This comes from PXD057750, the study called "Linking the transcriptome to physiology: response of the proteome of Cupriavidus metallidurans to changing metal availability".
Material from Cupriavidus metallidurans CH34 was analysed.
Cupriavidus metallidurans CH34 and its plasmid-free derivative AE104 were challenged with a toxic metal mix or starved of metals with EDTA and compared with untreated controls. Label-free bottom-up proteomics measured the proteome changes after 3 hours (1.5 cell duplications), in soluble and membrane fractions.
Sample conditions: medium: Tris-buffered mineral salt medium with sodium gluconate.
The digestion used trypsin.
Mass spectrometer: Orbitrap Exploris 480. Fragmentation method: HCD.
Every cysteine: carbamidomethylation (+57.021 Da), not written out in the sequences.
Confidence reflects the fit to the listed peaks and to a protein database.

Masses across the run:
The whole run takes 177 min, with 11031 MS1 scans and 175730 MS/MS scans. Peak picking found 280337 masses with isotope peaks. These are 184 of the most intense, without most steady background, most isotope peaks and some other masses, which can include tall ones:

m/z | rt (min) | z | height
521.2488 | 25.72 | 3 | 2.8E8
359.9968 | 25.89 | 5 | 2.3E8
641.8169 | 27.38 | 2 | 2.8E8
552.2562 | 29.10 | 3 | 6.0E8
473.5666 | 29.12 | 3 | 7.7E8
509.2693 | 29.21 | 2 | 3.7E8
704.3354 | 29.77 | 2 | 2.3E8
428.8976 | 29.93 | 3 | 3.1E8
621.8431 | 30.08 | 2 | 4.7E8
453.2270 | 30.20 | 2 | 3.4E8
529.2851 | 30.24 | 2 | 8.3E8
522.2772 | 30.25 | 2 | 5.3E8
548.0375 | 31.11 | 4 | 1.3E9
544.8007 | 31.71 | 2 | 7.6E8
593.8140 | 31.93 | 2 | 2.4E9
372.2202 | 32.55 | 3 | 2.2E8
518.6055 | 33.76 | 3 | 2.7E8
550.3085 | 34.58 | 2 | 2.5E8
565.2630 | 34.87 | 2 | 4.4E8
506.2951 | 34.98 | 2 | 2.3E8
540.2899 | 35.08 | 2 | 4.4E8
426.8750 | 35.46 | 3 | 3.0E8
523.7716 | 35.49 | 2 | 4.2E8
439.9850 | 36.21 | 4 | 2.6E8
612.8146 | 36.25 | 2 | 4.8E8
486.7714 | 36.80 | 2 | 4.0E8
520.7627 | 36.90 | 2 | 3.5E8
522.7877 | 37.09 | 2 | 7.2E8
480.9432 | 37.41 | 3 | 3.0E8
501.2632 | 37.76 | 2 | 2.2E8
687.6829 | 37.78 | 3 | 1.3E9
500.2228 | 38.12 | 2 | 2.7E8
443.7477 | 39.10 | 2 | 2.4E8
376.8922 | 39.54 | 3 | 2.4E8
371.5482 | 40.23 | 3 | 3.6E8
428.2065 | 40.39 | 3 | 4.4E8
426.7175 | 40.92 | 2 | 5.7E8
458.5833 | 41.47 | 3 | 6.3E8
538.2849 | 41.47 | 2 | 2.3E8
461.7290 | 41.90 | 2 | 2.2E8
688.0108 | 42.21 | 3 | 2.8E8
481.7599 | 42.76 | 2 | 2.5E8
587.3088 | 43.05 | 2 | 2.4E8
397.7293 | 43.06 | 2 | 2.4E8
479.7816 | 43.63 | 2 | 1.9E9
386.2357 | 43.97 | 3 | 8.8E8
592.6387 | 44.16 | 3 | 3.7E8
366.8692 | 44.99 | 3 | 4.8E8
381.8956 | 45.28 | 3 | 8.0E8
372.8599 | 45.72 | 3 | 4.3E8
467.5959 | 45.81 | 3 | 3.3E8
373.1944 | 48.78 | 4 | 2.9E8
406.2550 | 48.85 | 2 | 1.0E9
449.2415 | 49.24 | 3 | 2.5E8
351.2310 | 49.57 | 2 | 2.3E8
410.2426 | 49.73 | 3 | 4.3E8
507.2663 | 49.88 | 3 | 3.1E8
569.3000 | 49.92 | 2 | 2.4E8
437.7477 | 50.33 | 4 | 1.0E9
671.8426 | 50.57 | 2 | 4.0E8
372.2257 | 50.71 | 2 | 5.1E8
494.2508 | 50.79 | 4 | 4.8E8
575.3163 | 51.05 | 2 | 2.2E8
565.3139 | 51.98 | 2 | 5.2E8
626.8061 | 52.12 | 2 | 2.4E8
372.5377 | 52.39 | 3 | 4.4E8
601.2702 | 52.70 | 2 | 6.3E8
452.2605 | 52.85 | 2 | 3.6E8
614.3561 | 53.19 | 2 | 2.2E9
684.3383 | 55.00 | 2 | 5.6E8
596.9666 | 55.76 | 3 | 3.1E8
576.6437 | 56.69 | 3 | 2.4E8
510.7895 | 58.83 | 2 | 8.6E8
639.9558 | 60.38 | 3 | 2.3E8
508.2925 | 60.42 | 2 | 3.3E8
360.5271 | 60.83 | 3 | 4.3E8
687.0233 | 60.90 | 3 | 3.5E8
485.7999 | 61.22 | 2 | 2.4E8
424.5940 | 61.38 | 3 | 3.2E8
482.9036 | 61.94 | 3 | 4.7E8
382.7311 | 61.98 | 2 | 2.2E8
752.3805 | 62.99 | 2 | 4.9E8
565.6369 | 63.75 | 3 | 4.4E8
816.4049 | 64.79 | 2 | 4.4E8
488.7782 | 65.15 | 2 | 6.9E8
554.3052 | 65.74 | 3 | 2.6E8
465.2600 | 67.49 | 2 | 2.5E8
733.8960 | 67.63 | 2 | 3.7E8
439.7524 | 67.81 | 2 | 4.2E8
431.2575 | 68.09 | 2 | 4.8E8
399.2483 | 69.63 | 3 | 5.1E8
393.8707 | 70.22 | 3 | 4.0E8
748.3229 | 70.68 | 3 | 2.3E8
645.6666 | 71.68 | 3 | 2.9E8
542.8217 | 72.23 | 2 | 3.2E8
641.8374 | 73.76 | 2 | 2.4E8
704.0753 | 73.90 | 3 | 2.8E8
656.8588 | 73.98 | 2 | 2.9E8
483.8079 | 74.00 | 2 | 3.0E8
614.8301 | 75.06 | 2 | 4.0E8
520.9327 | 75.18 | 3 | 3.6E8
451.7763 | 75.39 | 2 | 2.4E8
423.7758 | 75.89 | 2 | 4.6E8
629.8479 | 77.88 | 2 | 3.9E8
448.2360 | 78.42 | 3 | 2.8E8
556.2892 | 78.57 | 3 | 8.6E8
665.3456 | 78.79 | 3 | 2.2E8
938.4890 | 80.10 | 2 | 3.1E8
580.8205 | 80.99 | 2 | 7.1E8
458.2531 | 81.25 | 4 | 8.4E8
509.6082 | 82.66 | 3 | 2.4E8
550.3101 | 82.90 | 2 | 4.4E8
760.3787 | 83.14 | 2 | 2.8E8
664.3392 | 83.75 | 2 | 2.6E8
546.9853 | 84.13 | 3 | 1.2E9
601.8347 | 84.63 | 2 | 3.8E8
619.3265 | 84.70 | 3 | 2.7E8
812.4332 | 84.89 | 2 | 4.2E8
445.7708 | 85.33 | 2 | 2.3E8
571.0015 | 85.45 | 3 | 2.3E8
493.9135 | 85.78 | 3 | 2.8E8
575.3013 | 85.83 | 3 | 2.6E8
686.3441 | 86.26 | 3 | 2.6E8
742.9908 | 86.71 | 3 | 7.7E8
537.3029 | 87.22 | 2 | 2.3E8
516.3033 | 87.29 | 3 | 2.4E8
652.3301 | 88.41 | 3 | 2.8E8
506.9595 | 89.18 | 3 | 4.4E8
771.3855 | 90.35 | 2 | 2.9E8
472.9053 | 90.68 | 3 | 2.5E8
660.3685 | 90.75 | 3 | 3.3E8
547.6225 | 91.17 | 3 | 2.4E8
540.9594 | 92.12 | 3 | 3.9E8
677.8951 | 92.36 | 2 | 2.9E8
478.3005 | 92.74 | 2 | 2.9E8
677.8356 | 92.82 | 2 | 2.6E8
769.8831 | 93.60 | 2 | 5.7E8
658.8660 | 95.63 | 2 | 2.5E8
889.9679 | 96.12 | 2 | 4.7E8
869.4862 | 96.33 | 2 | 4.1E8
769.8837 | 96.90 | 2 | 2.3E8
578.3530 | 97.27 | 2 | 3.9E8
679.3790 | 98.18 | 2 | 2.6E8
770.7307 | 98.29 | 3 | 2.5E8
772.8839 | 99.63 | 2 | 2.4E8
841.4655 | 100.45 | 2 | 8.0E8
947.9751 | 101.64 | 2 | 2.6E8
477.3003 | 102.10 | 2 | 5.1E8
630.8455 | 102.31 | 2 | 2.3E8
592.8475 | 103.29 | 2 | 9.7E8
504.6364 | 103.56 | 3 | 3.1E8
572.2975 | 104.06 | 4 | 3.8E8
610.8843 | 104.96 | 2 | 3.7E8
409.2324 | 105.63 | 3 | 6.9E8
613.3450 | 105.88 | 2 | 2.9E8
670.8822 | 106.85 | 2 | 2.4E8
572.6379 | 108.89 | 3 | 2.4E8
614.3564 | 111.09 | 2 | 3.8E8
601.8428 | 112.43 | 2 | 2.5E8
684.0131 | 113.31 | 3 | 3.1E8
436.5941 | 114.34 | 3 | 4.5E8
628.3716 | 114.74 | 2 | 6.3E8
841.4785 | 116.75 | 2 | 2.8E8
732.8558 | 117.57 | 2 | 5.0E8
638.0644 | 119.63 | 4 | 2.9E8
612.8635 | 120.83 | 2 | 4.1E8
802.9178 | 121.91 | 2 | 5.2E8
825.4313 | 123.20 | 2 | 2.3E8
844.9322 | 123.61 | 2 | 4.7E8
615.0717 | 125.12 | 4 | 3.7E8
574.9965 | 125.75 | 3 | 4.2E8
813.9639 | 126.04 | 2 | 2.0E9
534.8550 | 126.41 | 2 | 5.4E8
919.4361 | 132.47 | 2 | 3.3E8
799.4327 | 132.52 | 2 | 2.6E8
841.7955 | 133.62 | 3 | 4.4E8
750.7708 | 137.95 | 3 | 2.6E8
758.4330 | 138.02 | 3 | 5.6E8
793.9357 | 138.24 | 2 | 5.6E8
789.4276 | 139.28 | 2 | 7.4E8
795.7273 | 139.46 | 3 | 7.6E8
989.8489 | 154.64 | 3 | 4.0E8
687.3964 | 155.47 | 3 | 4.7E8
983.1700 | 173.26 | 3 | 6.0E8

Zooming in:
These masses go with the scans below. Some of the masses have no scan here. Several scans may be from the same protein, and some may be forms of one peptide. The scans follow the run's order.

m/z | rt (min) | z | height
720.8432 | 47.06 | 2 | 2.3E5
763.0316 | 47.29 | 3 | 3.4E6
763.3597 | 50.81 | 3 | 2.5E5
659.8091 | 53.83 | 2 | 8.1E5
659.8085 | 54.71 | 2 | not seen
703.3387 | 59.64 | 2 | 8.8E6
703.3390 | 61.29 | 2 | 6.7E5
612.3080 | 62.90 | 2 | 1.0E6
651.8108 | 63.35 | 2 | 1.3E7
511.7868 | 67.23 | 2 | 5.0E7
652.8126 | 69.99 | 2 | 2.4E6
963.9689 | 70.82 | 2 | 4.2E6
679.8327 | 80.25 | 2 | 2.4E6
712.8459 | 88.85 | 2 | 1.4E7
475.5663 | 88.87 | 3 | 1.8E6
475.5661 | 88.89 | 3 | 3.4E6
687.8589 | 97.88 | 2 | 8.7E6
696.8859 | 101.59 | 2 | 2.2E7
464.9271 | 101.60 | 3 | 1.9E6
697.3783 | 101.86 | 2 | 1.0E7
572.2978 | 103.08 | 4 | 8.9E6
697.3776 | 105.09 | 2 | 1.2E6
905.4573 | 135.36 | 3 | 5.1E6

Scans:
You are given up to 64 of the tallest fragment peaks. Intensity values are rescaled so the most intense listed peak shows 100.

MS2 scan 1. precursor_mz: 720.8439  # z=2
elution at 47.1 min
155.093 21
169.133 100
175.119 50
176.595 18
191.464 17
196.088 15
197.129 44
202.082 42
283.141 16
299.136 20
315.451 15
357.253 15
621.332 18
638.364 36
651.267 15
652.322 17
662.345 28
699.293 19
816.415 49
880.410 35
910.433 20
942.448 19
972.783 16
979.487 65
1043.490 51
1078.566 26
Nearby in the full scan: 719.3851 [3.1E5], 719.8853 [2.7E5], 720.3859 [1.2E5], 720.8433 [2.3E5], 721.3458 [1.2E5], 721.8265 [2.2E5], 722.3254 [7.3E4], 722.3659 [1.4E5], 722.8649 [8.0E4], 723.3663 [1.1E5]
ID: SNPVYAM[+15.9949]SEALSR (0.99)
Peaks accounted for: 175.119: y1, 662.345: y6, 880.410: y8, 1043.490: y9, 202.082: b2, 299.136: b3, 816.415: y8-CH4SO, 979.487: y9-CH4SO

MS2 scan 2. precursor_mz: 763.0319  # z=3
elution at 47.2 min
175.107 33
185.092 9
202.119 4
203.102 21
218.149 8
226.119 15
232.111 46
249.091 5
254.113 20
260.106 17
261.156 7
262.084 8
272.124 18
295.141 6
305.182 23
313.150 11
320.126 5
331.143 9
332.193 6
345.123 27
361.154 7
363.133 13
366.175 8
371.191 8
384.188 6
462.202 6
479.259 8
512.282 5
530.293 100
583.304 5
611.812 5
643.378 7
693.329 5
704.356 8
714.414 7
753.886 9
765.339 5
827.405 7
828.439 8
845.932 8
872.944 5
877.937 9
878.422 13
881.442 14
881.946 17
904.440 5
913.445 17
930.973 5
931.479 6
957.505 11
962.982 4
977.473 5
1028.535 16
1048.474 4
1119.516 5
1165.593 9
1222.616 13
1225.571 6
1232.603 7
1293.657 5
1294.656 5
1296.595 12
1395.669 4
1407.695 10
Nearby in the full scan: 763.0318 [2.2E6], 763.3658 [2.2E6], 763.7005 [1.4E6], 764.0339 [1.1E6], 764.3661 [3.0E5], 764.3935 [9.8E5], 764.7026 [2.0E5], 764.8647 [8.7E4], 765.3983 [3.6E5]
ID: TTCVATM[+15.9949]VNAGHAENALPQSAK (0.99)
Peaks accounted for: 218.149: y2, 305.182: y3, 530.293: y5, 643.378: y6, 714.414: y7, 957.505: y9, 479.259: y9 2+, 1028.535: y10, 1165.593: y11, 583.304: y11 2+, 1222.616: y12, 611.812: y12 2+, 1293.657: y13, 1407.695: y14, 704.356: y14 2+, 753.886: y15 2+, 827.405: y16 2+, 877.937: y17 2+, 913.445: y18 2+, 962.982: y19 2+, 203.102: b2, 363.133: b3, 462.202: b4, 512.282: y5-H2O, 845.932: y17-CH4SO 2+, 881.442: y18-CH4SO 2+, 904.440: y18-H2O 2+, 185.092: b2-H2O, 345.123: b3-H2O, 175.107: a2, 226.119: internal-PQ, 232.111: internal-CV-CO, 249.091: internal-TM[+15.9949], 260.106: internal-CV, 262.084: internal-TC, 295.141: internal-PQS-H2O, 313.150: internal-PQS, 320.126: internal-ATM[+15.9949], 331.143: internal-CVA, 361.154: internal-TCV, 384.188: internal-PQSA, 881.946: y18-CH4SO 2+ M+1, 1294.656: y13 M+1

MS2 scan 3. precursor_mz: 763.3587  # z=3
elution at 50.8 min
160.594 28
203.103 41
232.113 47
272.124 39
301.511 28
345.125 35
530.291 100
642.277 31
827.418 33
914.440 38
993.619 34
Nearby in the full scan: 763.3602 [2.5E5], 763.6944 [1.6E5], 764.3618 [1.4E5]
ID: TTCVATM[+15.9949]VNAGHAEN[+0.9840]ALPQSAK (0.30) / TTCVATM[+15.9949]VN[+0.9840]AGHAENALPQSAK (0.30)
Peaks accounted for, taking the likeliest candidate: 530.291: y5, 203.103: b2, 345.125: b3-H2O

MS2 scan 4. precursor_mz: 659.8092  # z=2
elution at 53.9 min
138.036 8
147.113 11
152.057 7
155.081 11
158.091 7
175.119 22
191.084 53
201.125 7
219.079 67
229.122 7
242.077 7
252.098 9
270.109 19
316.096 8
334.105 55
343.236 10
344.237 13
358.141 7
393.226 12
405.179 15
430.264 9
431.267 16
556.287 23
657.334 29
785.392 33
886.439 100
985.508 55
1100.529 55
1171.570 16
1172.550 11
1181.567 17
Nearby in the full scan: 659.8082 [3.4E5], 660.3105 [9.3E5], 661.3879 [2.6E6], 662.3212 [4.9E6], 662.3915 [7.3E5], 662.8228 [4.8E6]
ID: M[+15.9949]ADVTQTYFAR (0.99)
Peaks accounted for: 175.119: y1, 393.226: y3, 556.287: y4, 657.334: y5, 785.392: y6, 886.439: y7, 985.508: y8, 1100.529: y9, 1171.570: y10, 219.079: b2, 334.105: b3, 158.091: y1-NH3, 155.081: b2-CH4SO, 270.109: b3-CH4SO, 316.096: b3-H2O, 191.084: a2, 201.125: internal-VT

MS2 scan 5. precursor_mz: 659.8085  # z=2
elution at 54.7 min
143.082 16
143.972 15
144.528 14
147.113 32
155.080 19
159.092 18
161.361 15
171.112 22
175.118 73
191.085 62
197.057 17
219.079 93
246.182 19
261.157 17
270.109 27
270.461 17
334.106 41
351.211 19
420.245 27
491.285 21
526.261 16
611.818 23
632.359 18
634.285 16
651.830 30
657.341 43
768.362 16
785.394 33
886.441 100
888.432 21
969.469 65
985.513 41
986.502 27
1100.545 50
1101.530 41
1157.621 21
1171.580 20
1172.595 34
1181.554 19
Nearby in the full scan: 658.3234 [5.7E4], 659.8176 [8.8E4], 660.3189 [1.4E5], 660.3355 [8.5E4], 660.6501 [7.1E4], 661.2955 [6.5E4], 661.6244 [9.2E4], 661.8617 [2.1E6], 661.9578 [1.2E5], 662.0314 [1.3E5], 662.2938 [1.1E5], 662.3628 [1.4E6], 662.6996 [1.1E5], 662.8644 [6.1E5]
Same precursor as scan 4. Shared peaks include that scan's b3, y1, y5, y6, y7, y8, y9 and y10.
ID: M[+15.9949]ADVTQTYFAR (0.99)
Peaks accounted for: 175.118: y1, 657.341: y5, 785.394: y6, 886.441: y7, 985.513: y8, 1100.545: y9, 1171.580: y10, 219.079: b2, 334.106: b3, 768.362: y6-NH3, 155.080: b2-CH4SO, 270.109: b3-CH4SO, 191.085: a2

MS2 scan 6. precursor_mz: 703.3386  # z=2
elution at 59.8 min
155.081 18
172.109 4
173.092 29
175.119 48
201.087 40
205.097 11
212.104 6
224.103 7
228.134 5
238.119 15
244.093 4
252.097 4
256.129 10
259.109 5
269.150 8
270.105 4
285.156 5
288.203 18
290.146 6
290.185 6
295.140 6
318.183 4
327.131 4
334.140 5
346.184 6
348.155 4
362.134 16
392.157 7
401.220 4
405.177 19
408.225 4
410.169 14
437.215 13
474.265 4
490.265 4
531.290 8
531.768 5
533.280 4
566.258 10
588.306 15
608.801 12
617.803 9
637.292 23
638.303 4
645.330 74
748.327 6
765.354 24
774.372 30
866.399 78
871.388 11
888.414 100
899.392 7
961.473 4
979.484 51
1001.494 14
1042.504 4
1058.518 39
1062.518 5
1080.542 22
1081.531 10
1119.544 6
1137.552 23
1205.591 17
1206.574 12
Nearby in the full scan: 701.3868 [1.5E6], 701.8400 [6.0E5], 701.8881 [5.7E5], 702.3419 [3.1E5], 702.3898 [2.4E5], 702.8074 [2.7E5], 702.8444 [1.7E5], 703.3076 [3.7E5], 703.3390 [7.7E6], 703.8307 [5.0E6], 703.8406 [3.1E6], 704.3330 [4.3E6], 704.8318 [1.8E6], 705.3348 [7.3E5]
ID: AEFGINEGGGGELR (0.99)
Peaks accounted for: 175.119: y1, 288.203: y2, 474.265: y4, 531.290: y5, 588.306: y6, 645.330: y7, 774.372: y8, 888.414: y9, 1001.494: y10, 1058.518: y11, 1205.591: y12, 201.087: b2, 348.155: b3, 405.177: b4, 871.388: y9-NH3, 173.092: a2, 205.097: internal-FG, 228.134: internal-IN, 244.093: internal-NE, 285.156: internal-GIN, 318.183: internal-FGI, 334.140: internal-EFG
Looks chimeric with: DGPGTLTQAEFDR, 2+, precursor 703.83. Ions: 270.105: b3, 290.146: y2, 327.131: b4, 437.215: y3, 566.258: y4, 637.292: y5, 765.354: y6, 866.399: y7, 979.484: y8, 1137.552: y10

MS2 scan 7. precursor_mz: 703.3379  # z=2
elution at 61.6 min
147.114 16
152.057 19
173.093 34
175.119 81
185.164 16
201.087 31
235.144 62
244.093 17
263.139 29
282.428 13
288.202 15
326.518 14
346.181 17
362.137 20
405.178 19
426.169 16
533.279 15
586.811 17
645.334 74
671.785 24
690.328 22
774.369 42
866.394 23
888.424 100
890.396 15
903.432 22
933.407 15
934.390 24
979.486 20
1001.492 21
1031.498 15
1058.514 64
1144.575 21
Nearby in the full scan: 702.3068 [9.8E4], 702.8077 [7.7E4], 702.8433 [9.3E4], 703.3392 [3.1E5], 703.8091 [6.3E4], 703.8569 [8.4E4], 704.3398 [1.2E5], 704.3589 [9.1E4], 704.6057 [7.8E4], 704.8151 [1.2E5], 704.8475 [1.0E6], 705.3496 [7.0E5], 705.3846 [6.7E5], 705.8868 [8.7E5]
Same precursor as scan 6, but 2 min later. The peaks in common include scan 6's b4, y1, y2, y7, y8, y9, y10 and y11.
ID: AEFGINEGGGGELR (0.99)
Peaks accounted for: 175.119: y1, 288.202: y2, 645.334: y7, 774.369: y8, 888.424: y9, 1001.492: y10, 1058.514: y11, 201.087: b2, 405.178: b4, 173.093: a2, 244.093: internal-NE

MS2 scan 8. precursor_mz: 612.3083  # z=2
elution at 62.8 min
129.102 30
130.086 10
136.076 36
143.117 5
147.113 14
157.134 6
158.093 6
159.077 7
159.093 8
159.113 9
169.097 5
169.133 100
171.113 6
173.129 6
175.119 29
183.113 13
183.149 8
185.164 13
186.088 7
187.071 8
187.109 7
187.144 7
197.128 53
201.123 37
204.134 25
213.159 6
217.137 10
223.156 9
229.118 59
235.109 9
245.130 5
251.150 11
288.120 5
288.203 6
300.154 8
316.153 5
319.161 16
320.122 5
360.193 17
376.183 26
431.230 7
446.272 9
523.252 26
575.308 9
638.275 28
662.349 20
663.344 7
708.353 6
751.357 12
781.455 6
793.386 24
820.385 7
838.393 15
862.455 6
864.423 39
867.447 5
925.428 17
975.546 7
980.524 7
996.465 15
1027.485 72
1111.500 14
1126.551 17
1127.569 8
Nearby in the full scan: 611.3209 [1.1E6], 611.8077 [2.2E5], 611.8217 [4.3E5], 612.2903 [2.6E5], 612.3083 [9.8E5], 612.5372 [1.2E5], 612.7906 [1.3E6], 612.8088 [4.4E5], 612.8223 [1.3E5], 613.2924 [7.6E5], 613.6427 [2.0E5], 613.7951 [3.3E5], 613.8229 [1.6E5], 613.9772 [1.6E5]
ID: PVYAMSEALSR (0.99)
Peaks accounted for: 175.119: y1, 446.272: y4, 575.308: y5, 662.349: y6, 793.386: y7, 864.423: y8, 1027.485: y9, 1126.551: y10, 197.128: b2, 360.193: b3, 431.230: b4, 158.093: y1-NH3, 169.133: a2, 173.129: internal-LS-CO, 183.113: internal-LS-H2O, 201.123: internal-LS, 235.109: internal-YA, 288.120: internal-SEA, 136.076: imm Y

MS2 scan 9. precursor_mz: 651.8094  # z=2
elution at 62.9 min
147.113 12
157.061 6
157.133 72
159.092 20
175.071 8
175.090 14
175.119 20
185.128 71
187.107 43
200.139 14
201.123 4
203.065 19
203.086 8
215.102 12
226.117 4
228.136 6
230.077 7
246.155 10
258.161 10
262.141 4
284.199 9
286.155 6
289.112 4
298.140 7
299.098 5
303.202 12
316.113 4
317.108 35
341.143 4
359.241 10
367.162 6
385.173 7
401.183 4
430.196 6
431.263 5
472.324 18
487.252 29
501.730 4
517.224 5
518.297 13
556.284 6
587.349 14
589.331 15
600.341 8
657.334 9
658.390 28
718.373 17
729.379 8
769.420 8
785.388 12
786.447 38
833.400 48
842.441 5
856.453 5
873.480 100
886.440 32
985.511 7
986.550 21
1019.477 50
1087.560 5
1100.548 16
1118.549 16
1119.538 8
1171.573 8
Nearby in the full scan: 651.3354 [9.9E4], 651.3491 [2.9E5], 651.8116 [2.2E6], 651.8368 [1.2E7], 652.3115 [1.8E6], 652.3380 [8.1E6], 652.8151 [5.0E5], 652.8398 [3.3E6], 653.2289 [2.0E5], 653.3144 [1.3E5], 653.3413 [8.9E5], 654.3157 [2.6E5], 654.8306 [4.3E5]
Against scan 5, the neutral mass is about 16.00 Da lighter. Shared peaks include that scan's y1, y5, y6, y7, y8, y9 and y10. Moved by the same mass: scan 5's b2 to 203.086.
ID: MADVTQTYFAR (0.90)
Peaks accounted for: 175.119: y1, 246.155: y2, 556.284: y4, 657.334: y5, 785.388: y6, 886.440: y7, 985.511: y8, 1100.548: y9, 1171.573: y10, 203.086: b2, 175.090: a2
Looks chimeric with: AIVWDEASQGVK, 2+, precursor 651.84. Ions: 147.113: y1, 185.128: b2, 303.202: y3, 431.263: y4, 589.331: y6, 718.373: y7, 833.400: y8, 1019.477: y9, 1118.549: y10

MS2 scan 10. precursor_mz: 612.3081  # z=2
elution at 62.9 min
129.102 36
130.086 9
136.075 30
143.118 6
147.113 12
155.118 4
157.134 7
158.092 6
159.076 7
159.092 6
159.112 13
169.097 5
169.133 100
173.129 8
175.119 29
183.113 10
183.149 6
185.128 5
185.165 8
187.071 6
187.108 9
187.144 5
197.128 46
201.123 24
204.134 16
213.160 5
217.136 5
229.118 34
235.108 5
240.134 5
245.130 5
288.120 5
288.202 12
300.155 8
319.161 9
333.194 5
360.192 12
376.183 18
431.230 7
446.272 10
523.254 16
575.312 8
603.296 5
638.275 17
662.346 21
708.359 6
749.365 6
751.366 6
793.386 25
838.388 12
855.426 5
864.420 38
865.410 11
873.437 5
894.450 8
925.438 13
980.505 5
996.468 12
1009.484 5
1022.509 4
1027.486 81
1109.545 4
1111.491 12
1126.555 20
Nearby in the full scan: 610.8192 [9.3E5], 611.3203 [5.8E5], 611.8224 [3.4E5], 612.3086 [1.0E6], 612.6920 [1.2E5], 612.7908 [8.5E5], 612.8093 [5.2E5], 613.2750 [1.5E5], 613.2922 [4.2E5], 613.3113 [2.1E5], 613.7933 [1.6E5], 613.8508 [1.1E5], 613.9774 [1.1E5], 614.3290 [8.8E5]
Same precursor as scan 8 and at about the same time. Shared peaks include scan 8's y1, y4, y5, y6, y7, y8, y9 and y10.
ID: PVYAMSEALSR (0.99)
Peaks accounted for: 175.119: y1, 446.272: y4, 575.312: y5, 662.346: y6, 793.386: y7, 864.420: y8, 1027.486: y9, 1126.555: y10, 197.128: b2, 360.192: b3, 431.230: b4, 158.092: y1-NH3, 1009.484: y9-H2O, 169.133: a2, 157.134: internal-AL-CO, 173.129: internal-LS-CO, 183.113: internal-LS-H2O, 185.128: internal-AL, 201.123: internal-LS, 235.108: internal-YA, 288.120: internal-SEA, 136.075: imm Y

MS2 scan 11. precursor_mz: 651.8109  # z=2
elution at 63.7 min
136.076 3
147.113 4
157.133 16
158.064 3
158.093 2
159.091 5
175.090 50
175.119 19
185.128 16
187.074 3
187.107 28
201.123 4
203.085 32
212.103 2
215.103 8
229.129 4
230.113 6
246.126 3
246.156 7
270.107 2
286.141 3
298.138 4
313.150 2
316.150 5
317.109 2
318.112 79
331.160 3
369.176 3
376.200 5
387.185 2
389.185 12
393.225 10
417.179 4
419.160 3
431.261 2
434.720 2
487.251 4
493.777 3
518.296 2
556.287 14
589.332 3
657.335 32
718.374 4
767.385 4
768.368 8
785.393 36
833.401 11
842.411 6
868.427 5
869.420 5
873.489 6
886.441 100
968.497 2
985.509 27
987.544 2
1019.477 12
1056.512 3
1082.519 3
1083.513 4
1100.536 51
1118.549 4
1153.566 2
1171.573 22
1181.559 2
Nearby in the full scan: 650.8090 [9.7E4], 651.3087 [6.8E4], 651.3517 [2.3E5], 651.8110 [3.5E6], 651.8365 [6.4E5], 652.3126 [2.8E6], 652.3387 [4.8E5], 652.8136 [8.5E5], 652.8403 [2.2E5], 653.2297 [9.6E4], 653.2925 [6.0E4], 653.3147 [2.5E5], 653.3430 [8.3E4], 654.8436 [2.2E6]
Same precursor as scan 9. The peaks in common include that scan's y2, y4, y5, y6, y7, y8, y9 and y10.
ID: MADVTQTYFAR (0.99)
Peaks accounted for: 175.119: y1, 246.156: y2, 393.225: y3, 556.287: y4, 657.335: y5, 785.393: y6, 886.441: y7, 985.509: y8, 1100.536: y9, 1171.573: y10, 203.085: b2, 318.112: b3, 417.179: b4, 158.093: y1-NH3, 229.129: y2-NH3, 376.200: y3-NH3, 767.385: y6-H2O, 768.368: y6-NH3, 868.427: y7-H2O, 869.420: y7-NH3, 434.720: y7-H2O 2+, 1082.519: y9-H2O, 1083.513: y9-NH3, 1153.566: y10-H2O, 175.090: a2, 389.185: a4, 187.107: internal-DV-CO, 201.123: internal-VT, 212.103: internal-TQ-H2O, 215.103: internal-DV, 230.113: internal-TQ, 286.141: internal-ADV, 298.138: internal-DVT-H2O, 313.150: internal-TQT-H2O, 316.150: internal-DVT, 331.160: internal-TQT, 387.185: internal-ADVT, 136.076: imm Y

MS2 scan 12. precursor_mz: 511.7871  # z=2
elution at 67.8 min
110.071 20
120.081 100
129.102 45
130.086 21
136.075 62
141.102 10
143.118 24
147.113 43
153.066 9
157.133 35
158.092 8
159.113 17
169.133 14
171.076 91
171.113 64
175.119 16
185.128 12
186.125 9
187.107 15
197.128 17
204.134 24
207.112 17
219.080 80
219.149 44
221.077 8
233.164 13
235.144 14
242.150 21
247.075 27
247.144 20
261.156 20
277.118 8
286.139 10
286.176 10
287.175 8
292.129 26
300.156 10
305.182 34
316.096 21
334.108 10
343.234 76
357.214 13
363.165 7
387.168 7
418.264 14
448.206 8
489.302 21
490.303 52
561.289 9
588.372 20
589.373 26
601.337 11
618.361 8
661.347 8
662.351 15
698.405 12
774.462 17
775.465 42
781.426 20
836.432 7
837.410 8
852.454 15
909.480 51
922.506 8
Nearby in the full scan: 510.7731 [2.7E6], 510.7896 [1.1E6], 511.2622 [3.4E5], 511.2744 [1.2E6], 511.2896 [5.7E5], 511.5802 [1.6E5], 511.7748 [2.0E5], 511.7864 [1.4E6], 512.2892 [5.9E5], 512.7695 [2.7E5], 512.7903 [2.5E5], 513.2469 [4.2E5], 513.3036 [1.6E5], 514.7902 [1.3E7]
ID: LGAYQFPVK (0.99)
Peaks accounted for: 147.113: y1, 343.234: y3, 490.303: y4, 618.361: y5, 781.426: y6, 852.454: y7, 909.480: y8, 171.113: b2, 242.150: b3, 129.102: y1-H2O, 130.086: y1-NH3, 601.337: y5-NH3, 143.118: a2, 292.129: internal-GAY, 363.165: internal-AYQ, 120.081: imm F, 136.075: imm Y
Looks chimeric with: DMSVVALTGK, 2+, precursor 510.77. Ions: 204.134: y2, 247.075: b2, 305.182: y3, 334.108: b3, 418.264: y4, 489.302: y5, 588.372: y6

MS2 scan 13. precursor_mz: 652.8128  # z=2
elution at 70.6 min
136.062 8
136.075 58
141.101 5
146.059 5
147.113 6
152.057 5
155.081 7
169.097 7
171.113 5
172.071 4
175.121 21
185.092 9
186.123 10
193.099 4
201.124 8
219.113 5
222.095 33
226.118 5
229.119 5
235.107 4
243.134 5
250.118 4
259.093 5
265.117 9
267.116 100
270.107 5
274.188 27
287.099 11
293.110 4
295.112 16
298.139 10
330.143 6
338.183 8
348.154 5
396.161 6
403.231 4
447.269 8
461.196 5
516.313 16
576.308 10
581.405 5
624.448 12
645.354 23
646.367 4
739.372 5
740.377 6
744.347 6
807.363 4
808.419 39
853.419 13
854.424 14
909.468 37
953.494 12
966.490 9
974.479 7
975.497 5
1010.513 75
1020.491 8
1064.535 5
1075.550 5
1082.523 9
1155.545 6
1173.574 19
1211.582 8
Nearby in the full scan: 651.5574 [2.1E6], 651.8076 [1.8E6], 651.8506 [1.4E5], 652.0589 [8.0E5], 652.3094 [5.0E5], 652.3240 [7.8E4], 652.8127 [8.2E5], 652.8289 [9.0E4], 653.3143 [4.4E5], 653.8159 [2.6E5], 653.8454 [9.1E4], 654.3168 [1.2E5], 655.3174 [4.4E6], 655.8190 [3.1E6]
ID: MYTTYELEVR (0.99)
Peaks accounted for: 175.121: y1, 274.188: y2, 403.231: y3, 516.313: y4, 645.354: y5, 808.419: y6, 909.468: y7, 1010.513: y8, 1173.574: y9, 295.112: b2, 396.161: b3, 267.116: a2, 201.124: internal-EV-CO, 229.119: internal-EV, 243.134: internal-EL, 265.117: internal-YT, 136.075: imm Y

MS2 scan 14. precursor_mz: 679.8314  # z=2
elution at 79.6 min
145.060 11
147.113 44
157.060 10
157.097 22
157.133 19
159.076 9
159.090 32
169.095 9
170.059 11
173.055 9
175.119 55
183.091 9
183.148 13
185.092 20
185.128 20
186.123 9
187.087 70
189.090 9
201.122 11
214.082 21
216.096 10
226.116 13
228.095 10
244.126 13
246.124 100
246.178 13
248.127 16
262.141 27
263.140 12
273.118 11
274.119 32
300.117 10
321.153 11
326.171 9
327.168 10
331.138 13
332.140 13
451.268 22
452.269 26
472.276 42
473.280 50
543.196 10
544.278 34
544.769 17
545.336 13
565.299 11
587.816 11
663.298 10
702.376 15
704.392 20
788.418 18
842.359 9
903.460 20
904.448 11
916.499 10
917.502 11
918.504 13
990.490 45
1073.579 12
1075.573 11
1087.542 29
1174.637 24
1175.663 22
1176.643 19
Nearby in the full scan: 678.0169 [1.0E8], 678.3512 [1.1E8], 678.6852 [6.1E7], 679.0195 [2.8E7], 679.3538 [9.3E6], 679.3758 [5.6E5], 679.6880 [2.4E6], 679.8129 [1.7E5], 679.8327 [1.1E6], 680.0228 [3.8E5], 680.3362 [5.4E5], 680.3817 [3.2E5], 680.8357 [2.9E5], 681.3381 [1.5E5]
ID: GDVPSN[+0.9840]GADWLVK (0.98)
Peaks accounted for: 147.113: y1, 246.178: y2, 545.336: y4, 788.418: y7, 903.460: y8, 990.490: y9, 1087.542: y10, 544.278: y10 2+, 173.055: b2, 145.060: a2, 244.126: a3, 300.117: internal-PSN[+0.9840], 159.090: imm W

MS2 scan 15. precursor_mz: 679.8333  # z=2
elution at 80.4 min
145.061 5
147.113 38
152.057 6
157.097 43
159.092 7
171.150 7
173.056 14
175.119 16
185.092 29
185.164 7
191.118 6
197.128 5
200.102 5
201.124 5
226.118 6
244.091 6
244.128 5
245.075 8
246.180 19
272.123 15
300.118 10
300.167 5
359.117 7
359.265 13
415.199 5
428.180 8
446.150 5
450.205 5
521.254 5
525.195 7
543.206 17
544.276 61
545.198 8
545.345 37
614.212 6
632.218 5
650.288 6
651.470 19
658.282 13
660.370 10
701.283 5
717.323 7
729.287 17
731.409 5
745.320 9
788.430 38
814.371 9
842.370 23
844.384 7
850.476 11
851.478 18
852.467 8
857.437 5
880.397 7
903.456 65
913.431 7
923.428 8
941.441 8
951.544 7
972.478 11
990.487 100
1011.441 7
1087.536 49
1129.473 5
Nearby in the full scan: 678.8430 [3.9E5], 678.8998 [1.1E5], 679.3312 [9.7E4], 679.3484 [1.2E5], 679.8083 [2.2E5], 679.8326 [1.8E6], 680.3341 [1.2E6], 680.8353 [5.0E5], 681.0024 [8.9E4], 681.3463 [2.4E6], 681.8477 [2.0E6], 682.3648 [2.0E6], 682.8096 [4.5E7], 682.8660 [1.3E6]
The same precursor as scan 14. The peaks in common include scan 14's y1, y2, y4, y7, y8, y9, y10 and y10 2+.
ID: GDVPSN[+0.9840]GADWLVK (0.99)
Peaks accounted for: 147.113: y1, 246.180: y2, 359.265: y3, 545.345: y4, 660.370: y5, 731.409: y6, 788.430: y7, 903.456: y8, 990.487: y9, 1087.536: y10, 544.276: y10 2+, 173.056: b2, 272.123: b3, 972.478: y9-H2O, 145.061: a2, 244.128: a3, 157.097: internal-PS-CO, 185.092: internal-PS, 197.128: internal-VP, 244.091: internal-N[+0.9840]GA, 300.118: internal-PSN[+0.9840], 359.117: internal-N[+0.9840]GAD, 415.199: internal-DWL, 428.180: internal-PSN[+0.9840]GA, 543.206: internal-PSN[+0.9840]GAD, 159.092: imm W

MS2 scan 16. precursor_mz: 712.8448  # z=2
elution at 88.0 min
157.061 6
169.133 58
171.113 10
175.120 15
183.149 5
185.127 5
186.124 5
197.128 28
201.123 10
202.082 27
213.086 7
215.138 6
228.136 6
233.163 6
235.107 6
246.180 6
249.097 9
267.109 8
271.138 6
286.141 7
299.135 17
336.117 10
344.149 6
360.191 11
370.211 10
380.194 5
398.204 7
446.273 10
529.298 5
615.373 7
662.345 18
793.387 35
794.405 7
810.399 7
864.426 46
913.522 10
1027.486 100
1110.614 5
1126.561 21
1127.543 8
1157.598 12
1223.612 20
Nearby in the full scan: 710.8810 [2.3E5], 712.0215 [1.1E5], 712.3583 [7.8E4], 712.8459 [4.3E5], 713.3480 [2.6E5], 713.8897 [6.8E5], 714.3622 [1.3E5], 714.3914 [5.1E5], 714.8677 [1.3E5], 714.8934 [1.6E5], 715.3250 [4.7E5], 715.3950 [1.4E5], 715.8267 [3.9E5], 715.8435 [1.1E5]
Compared with scan 1, the neutral mass is about 16.00 Da lighter. The peaks in common include that scan's b2, b3, y1 and y6. Moved by the same mass: that scan's y8 to 864.426, y9 to 1027.486.
ID: SNPVYAMSEALSR (0.99)
Peaks accounted for: 175.120: y1, 446.273: y4, 662.345: y6, 793.387: y7, 864.426: y8, 1027.486: y9, 1126.561: y10, 1223.612: y11, 202.082: b2, 299.135: b3, 398.204: b4, 380.194: b4-H2O, 271.138: a3, 370.211: a4, 169.133: internal-PV-CO, 185.127: internal-AL, 197.128: internal-PV, 201.123: internal-LS, 235.107: internal-YA, 360.191: internal-PVY

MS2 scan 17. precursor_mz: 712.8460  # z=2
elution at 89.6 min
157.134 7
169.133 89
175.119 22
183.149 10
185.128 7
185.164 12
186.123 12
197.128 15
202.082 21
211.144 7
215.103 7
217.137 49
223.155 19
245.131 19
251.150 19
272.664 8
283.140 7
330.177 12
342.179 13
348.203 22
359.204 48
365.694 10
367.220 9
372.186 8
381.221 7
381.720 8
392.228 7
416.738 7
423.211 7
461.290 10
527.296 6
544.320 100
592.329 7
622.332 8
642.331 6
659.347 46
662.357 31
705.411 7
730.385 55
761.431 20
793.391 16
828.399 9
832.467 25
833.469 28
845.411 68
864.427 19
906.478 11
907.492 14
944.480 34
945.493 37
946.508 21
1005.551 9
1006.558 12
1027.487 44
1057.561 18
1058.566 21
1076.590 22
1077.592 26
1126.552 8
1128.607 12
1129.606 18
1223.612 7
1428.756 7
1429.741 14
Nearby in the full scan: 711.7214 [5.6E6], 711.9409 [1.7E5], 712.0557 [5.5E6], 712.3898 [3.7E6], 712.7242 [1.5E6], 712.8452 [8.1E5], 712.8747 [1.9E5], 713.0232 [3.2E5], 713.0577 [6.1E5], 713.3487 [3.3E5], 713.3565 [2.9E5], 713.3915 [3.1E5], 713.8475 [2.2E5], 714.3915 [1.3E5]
The same precursor as scan 16, but 2 min later. The peaks in common include scan 16's b2, y1, y6, y7, y8, y9, y10 and y11.
ID: SNPVYAMSEALSR (0.90)
Peaks accounted for: 175.119: y1, 662.357: y6, 793.391: y7, 864.427: y8, 1027.487: y9, 1126.552: y10, 1223.612: y11, 202.082: b2

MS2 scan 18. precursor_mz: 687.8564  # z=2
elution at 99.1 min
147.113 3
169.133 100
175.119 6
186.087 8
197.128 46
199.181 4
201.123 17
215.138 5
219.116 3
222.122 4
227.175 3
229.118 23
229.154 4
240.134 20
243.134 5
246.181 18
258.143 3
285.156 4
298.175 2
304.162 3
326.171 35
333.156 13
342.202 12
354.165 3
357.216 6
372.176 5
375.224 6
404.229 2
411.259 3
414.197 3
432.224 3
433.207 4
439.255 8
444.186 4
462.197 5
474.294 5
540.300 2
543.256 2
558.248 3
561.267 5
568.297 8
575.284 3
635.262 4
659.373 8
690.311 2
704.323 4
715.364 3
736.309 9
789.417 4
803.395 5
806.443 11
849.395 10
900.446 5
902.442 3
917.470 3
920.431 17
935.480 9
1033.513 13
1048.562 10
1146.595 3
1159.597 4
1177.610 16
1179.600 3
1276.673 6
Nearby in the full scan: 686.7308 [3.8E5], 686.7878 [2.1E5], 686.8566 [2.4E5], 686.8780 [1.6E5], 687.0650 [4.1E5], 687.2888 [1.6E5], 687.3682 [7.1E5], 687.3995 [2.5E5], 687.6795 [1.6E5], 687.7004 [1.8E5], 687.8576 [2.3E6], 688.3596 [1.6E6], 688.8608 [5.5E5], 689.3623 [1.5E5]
ID: DIILALTSDEER (0.99)
Peaks accounted for: 175.119: y1, 304.162: y2, 433.207: y3, 635.262: y5, 736.309: y6, 849.395: y7, 920.431: y8, 1033.513: y9, 1146.595: y10, 229.118: b2, 342.202: b3, 201.123: a2

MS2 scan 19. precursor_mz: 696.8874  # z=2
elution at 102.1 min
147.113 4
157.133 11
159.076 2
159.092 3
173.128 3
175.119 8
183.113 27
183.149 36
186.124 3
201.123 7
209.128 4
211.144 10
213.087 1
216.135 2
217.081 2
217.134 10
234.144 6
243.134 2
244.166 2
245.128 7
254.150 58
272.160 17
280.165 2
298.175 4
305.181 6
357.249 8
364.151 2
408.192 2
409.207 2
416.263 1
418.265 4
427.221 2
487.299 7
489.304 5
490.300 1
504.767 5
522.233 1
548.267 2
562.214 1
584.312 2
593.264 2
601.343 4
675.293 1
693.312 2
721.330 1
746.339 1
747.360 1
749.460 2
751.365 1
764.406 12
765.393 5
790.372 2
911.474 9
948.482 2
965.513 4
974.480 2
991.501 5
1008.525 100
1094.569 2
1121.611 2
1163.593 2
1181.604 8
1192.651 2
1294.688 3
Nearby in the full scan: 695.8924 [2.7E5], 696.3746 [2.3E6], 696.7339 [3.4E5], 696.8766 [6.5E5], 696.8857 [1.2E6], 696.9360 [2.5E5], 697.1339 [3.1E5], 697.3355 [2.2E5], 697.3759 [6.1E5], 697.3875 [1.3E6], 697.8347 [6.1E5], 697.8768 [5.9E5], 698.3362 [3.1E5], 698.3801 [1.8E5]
ID: LSAIPFYNAQLR (0.99)
Peaks accounted for: 175.119: y1, 416.263: y3, 487.299: y4, 601.343: y5, 764.406: y6, 911.474: y7, 1008.525: y8, 504.767: y8 2+, 1121.611: y9, 1192.651: y10, 201.123: b2, 272.160: b3, 584.312: y5-NH3, 991.501: y8-NH3, 183.113: b2-H2O, 254.150: b3-H2O, 173.128: a2, 244.166: a3, 159.076: internal-SA, 183.149: internal-IP-CO, 211.144: internal-IP, 217.134: internal-PF-CO, 245.128: internal-PF, 408.192: internal-PFY, 522.233: internal-PFYN, 721.330: internal-PFYNAQ

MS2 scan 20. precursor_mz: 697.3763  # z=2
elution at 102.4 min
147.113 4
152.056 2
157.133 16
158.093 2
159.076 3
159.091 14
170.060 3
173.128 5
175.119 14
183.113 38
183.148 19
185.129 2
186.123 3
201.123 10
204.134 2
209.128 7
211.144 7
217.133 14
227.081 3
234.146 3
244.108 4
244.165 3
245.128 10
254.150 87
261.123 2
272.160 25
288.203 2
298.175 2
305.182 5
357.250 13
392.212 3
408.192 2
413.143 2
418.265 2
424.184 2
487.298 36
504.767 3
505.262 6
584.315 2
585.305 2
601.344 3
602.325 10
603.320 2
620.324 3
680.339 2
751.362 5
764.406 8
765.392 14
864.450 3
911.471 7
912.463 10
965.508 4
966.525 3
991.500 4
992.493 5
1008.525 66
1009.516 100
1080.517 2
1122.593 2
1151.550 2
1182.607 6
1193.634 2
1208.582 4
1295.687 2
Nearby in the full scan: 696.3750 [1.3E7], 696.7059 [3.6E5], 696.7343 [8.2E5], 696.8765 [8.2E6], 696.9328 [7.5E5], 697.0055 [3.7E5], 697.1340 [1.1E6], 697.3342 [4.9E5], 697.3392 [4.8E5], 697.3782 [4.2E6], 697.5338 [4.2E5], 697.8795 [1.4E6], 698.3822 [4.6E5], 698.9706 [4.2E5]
Relative to scan 19, this peptide measures about 0.98 Da heavier. Shared peaks include that scan's b2, b3, y1 and y4. Moved by the same mass, divided by the ion's charge: that scan's y5 to 602.325, y6 to 765.392, y7 to 912.463, y8 to 1009.516, y8 2+ to 505.262.
ID: LSAIPFYN[+0.9840]AQLR (0.98)
Peaks accounted for: 175.119: y1, 288.203: y2, 487.298: y4, 602.325: y5, 765.392: y6, 912.463: y7, 1009.516: y8, 505.262: y8 2+, 1122.593: y9, 1193.634: y10, 201.123: b2, 272.160: b3, 158.093: y1-NH3, 585.305: y5-NH3, 992.493: y8-NH3, 183.113: b2-H2O, 254.150: b3-H2O, 173.128: a2, 244.165: a3, 157.133: internal-AI-CO, 159.076: internal-SA, 183.148: internal-IP-CO, 185.129: internal-AI, 211.144: internal-IP, 217.133: internal-PF-CO, 245.128: internal-PF, 408.192: internal-PFY

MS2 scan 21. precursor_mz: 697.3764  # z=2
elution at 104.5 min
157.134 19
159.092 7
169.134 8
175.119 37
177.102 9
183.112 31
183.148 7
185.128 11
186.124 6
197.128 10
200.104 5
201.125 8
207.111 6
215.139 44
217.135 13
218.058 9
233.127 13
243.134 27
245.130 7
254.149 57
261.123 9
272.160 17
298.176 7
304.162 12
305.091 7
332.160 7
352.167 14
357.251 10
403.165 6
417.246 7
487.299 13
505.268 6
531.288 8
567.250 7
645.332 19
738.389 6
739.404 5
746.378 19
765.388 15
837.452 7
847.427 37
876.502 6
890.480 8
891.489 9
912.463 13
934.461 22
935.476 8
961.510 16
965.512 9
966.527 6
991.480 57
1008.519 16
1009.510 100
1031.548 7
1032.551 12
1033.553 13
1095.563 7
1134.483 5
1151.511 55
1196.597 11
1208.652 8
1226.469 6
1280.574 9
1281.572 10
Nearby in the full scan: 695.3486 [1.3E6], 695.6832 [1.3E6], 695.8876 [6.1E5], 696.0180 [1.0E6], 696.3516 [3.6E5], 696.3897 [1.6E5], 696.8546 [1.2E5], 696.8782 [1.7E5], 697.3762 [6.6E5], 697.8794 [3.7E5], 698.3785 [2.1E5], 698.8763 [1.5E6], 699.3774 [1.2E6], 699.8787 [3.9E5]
The same precursor as scan 20, but 2 min later. Shared peaks include that scan's b2, b3, y1, y4, y6, y7 and y8.
ID: LSAIPFYN[+0.9840]AQLR (0.95)
Peaks accounted for: 175.119: y1, 487.299: y4, 765.388: y6, 912.463: y7, 1009.510: y8, 201.125: b2, 272.160: b3, 183.112: b2-H2O, 254.149: b3-H2O

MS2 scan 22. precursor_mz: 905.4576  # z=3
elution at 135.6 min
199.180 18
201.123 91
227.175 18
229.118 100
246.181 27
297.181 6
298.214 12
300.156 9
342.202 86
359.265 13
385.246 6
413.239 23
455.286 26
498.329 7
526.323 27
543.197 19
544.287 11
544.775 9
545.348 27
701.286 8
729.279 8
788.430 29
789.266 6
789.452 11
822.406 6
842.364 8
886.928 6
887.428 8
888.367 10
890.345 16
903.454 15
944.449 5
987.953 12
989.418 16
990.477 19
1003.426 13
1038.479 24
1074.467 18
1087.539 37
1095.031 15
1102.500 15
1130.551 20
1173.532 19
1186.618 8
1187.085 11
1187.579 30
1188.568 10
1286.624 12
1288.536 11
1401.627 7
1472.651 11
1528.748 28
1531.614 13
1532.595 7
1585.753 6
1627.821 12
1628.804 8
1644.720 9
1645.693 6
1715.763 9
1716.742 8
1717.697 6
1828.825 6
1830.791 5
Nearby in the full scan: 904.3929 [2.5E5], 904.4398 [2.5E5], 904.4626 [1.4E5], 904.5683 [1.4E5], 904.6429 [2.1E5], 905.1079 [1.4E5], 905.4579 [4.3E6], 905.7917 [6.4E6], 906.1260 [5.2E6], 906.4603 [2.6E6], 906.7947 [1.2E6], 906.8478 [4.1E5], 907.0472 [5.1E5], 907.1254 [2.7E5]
Against scan 15, this peptide measures about 1355.70 Da heavier. Recurring here: scan 15's y2, y3, y4, y7, y8, y9 and y10. Shifted by that mass: that scan's b2 to 1528.748 (b14 here), b3 to 1627.821 (b15 here).
ID: DIILALTSDEERGDVPSN[+0.9840]GADWLVK (0.99)
Peaks accounted for: 246.181: y2, 359.265: y3, 545.348: y4, 788.430: y7, 903.454: y8, 990.477: y9, 1087.539: y10, 1186.618: y11, 822.406: y15 2+, 886.928: y16 2+, 944.449: y17 2+, 987.953: y18 2+, 1038.479: y19 2+, 1095.031: y20 2+, 1130.551: y21 2+, 1187.085: y22 2+, 229.118: b2, 342.202: b3, 455.286: b4, 526.323: b5, 1528.748: b14, 1627.821: b15, 201.123: a2, 498.329: a5, 199.180: internal-II-CO, 227.175: internal-II, 298.214: internal-ILA, 887.428: y16 2+ M+1, 1187.579: y22 2+ M+1

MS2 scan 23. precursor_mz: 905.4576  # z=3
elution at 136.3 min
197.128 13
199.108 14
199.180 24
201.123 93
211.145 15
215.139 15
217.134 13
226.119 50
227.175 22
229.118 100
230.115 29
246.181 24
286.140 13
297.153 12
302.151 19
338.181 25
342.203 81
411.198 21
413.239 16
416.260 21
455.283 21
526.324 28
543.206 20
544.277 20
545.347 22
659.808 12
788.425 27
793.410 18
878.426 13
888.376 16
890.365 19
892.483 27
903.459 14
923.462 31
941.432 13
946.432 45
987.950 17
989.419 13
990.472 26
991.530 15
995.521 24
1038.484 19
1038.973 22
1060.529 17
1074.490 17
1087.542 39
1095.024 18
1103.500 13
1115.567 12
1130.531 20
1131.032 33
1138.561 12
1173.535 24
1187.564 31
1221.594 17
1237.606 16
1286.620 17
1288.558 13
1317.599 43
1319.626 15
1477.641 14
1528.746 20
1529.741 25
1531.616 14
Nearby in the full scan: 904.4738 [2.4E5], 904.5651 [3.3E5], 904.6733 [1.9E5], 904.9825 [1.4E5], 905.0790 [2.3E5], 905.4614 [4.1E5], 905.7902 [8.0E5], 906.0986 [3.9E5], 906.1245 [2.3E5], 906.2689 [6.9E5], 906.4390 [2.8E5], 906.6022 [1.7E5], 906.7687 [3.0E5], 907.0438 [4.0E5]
Same precursor as scan 22. Recurring here: scan 22's y7, y8, y9, y10, y18 2+, y19 2+, y20 2+ and y21 2+.
ID: DIILALTSDEERGDVPSN[+0.9840]GADWLVK (0.98)
Peaks accounted for: 246.181: y2, 545.347: y4, 788.425: y7, 903.459: y8, 990.472: y9, 1087.542: y10, 544.277: y10 2+, 987.950: y18 2+, 1038.484: y19 2+, 1095.024: y20 2+, 1130.531: y21 2+, 229.118: b2, 342.203: b3, 455.283: b4, 526.324: b5, 1528.746: b14, 878.426: y16-NH3 2+, 201.123: a2, 543.206: internal-PSN[+0.9840]GAD, 1131.032: y21 2+ M+1, 1529.741: b14 M+1

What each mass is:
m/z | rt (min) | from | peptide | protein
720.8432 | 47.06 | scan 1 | SNPVYAM[+15.9949]SEALSR | Peptidase M20 dimerisation domain-containing protein (Q1LH39)
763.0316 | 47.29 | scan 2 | TTCVATM[+15.9949]VNAGHAENALPQSAK | Peptidase M20 dimerisation domain-containing protein (Q1LH39)
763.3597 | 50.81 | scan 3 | TTCVATM[+15.9949]VNAGHAEN[+0.9840]ALPQSAK (only a guess) | Peptidase M20 dimerisation domain-containing protein (Q1LH39), if the peptide is right
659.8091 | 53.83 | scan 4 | M[+15.9949]ADVTQTYFAR | Peptidase M20 dimerisation domain-containing protein (Q1LH39)
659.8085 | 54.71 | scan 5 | M[+15.9949]ADVTQTYFAR | Peptidase M20 dimerisation domain-containing protein (Q1LH39)
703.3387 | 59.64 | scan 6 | AEFGINEGGGGELR | Peptidase M20 dimerisation domain-containing protein (Q1LH39)
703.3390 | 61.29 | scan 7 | AEFGINEGGGGELR | Peptidase M20 dimerisation domain-containing protein (Q1LH39)
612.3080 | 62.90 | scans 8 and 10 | PVYAMSEALSR | Peptidase M20 dimerisation domain-containing protein (Q1LH39)
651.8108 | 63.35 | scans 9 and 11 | MADVTQTYFAR | Peptidase M20 dimerisation domain-containing protein (Q1LH39)
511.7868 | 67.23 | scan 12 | LGAYQFPVK | Peptidase M20 dimerisation domain-containing protein (Q1LH39)
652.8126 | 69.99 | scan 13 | MYTTYELEVR | Peptidase M20 dimerisation domain-containing protein (Q1LH39)
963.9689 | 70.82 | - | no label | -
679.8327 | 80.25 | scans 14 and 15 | GDVPSN[+0.9840]GADWLVK | Peptidase M20 dimerisation domain-containing protein (Q1LH39)
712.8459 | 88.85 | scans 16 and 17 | SNPVYAMSEALSR | Peptidase M20 dimerisation domain-containing protein (Q1LH39)
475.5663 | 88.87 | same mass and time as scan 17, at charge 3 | SNPVYAMSEALSR | Peptidase M20 dimerisation domain-containing protein (Q1LH39)
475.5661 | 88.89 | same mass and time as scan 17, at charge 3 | SNPVYAMSEALSR | Peptidase M20 dimerisation domain-containing protein (Q1LH39)
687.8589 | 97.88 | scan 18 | DIILALTSDEER | Peptidase M20 dimerisation domain-containing protein (Q1LH39)
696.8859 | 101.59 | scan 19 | LSAIPFYNAQLR | Peptidase M20 dimerisation domain-containing protein (Q1LH39)
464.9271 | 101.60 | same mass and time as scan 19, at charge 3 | LSAIPFYNAQLR | Peptidase M20 dimerisation domain-containing protein (Q1LH39)
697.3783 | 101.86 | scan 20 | LSAIPFYN[+0.9840]AQLR | Peptidase M20 dimerisation domain-containing protein (Q1LH39)
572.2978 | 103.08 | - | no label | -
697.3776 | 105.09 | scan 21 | LSAIPFYN[+0.9840]AQLR | Peptidase M20 dimerisation domain-containing protein (Q1LH39)
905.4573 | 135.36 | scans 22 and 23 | DIILALTSDEERGDVPSN[+0.9840]GADWLVK | Peptidase M20 dimerisation domain-containing protein (Q1LH39)

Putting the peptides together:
- Scans 1, 2, 4, 5, 6, 7, 8, 9, 10, 11, 12, 13, 14, 15, 16, 17, 18, 19, 20, 21, 22 and 23: 11 peptides of Peptidase M20 dimerisation domain-containing protein (Rmet_3665, Q1LH39). These scans cover residues 174-198, 206-219, 234-243, 255-287 and 316-349 of its 478 residues. Scan 3 may belong here too.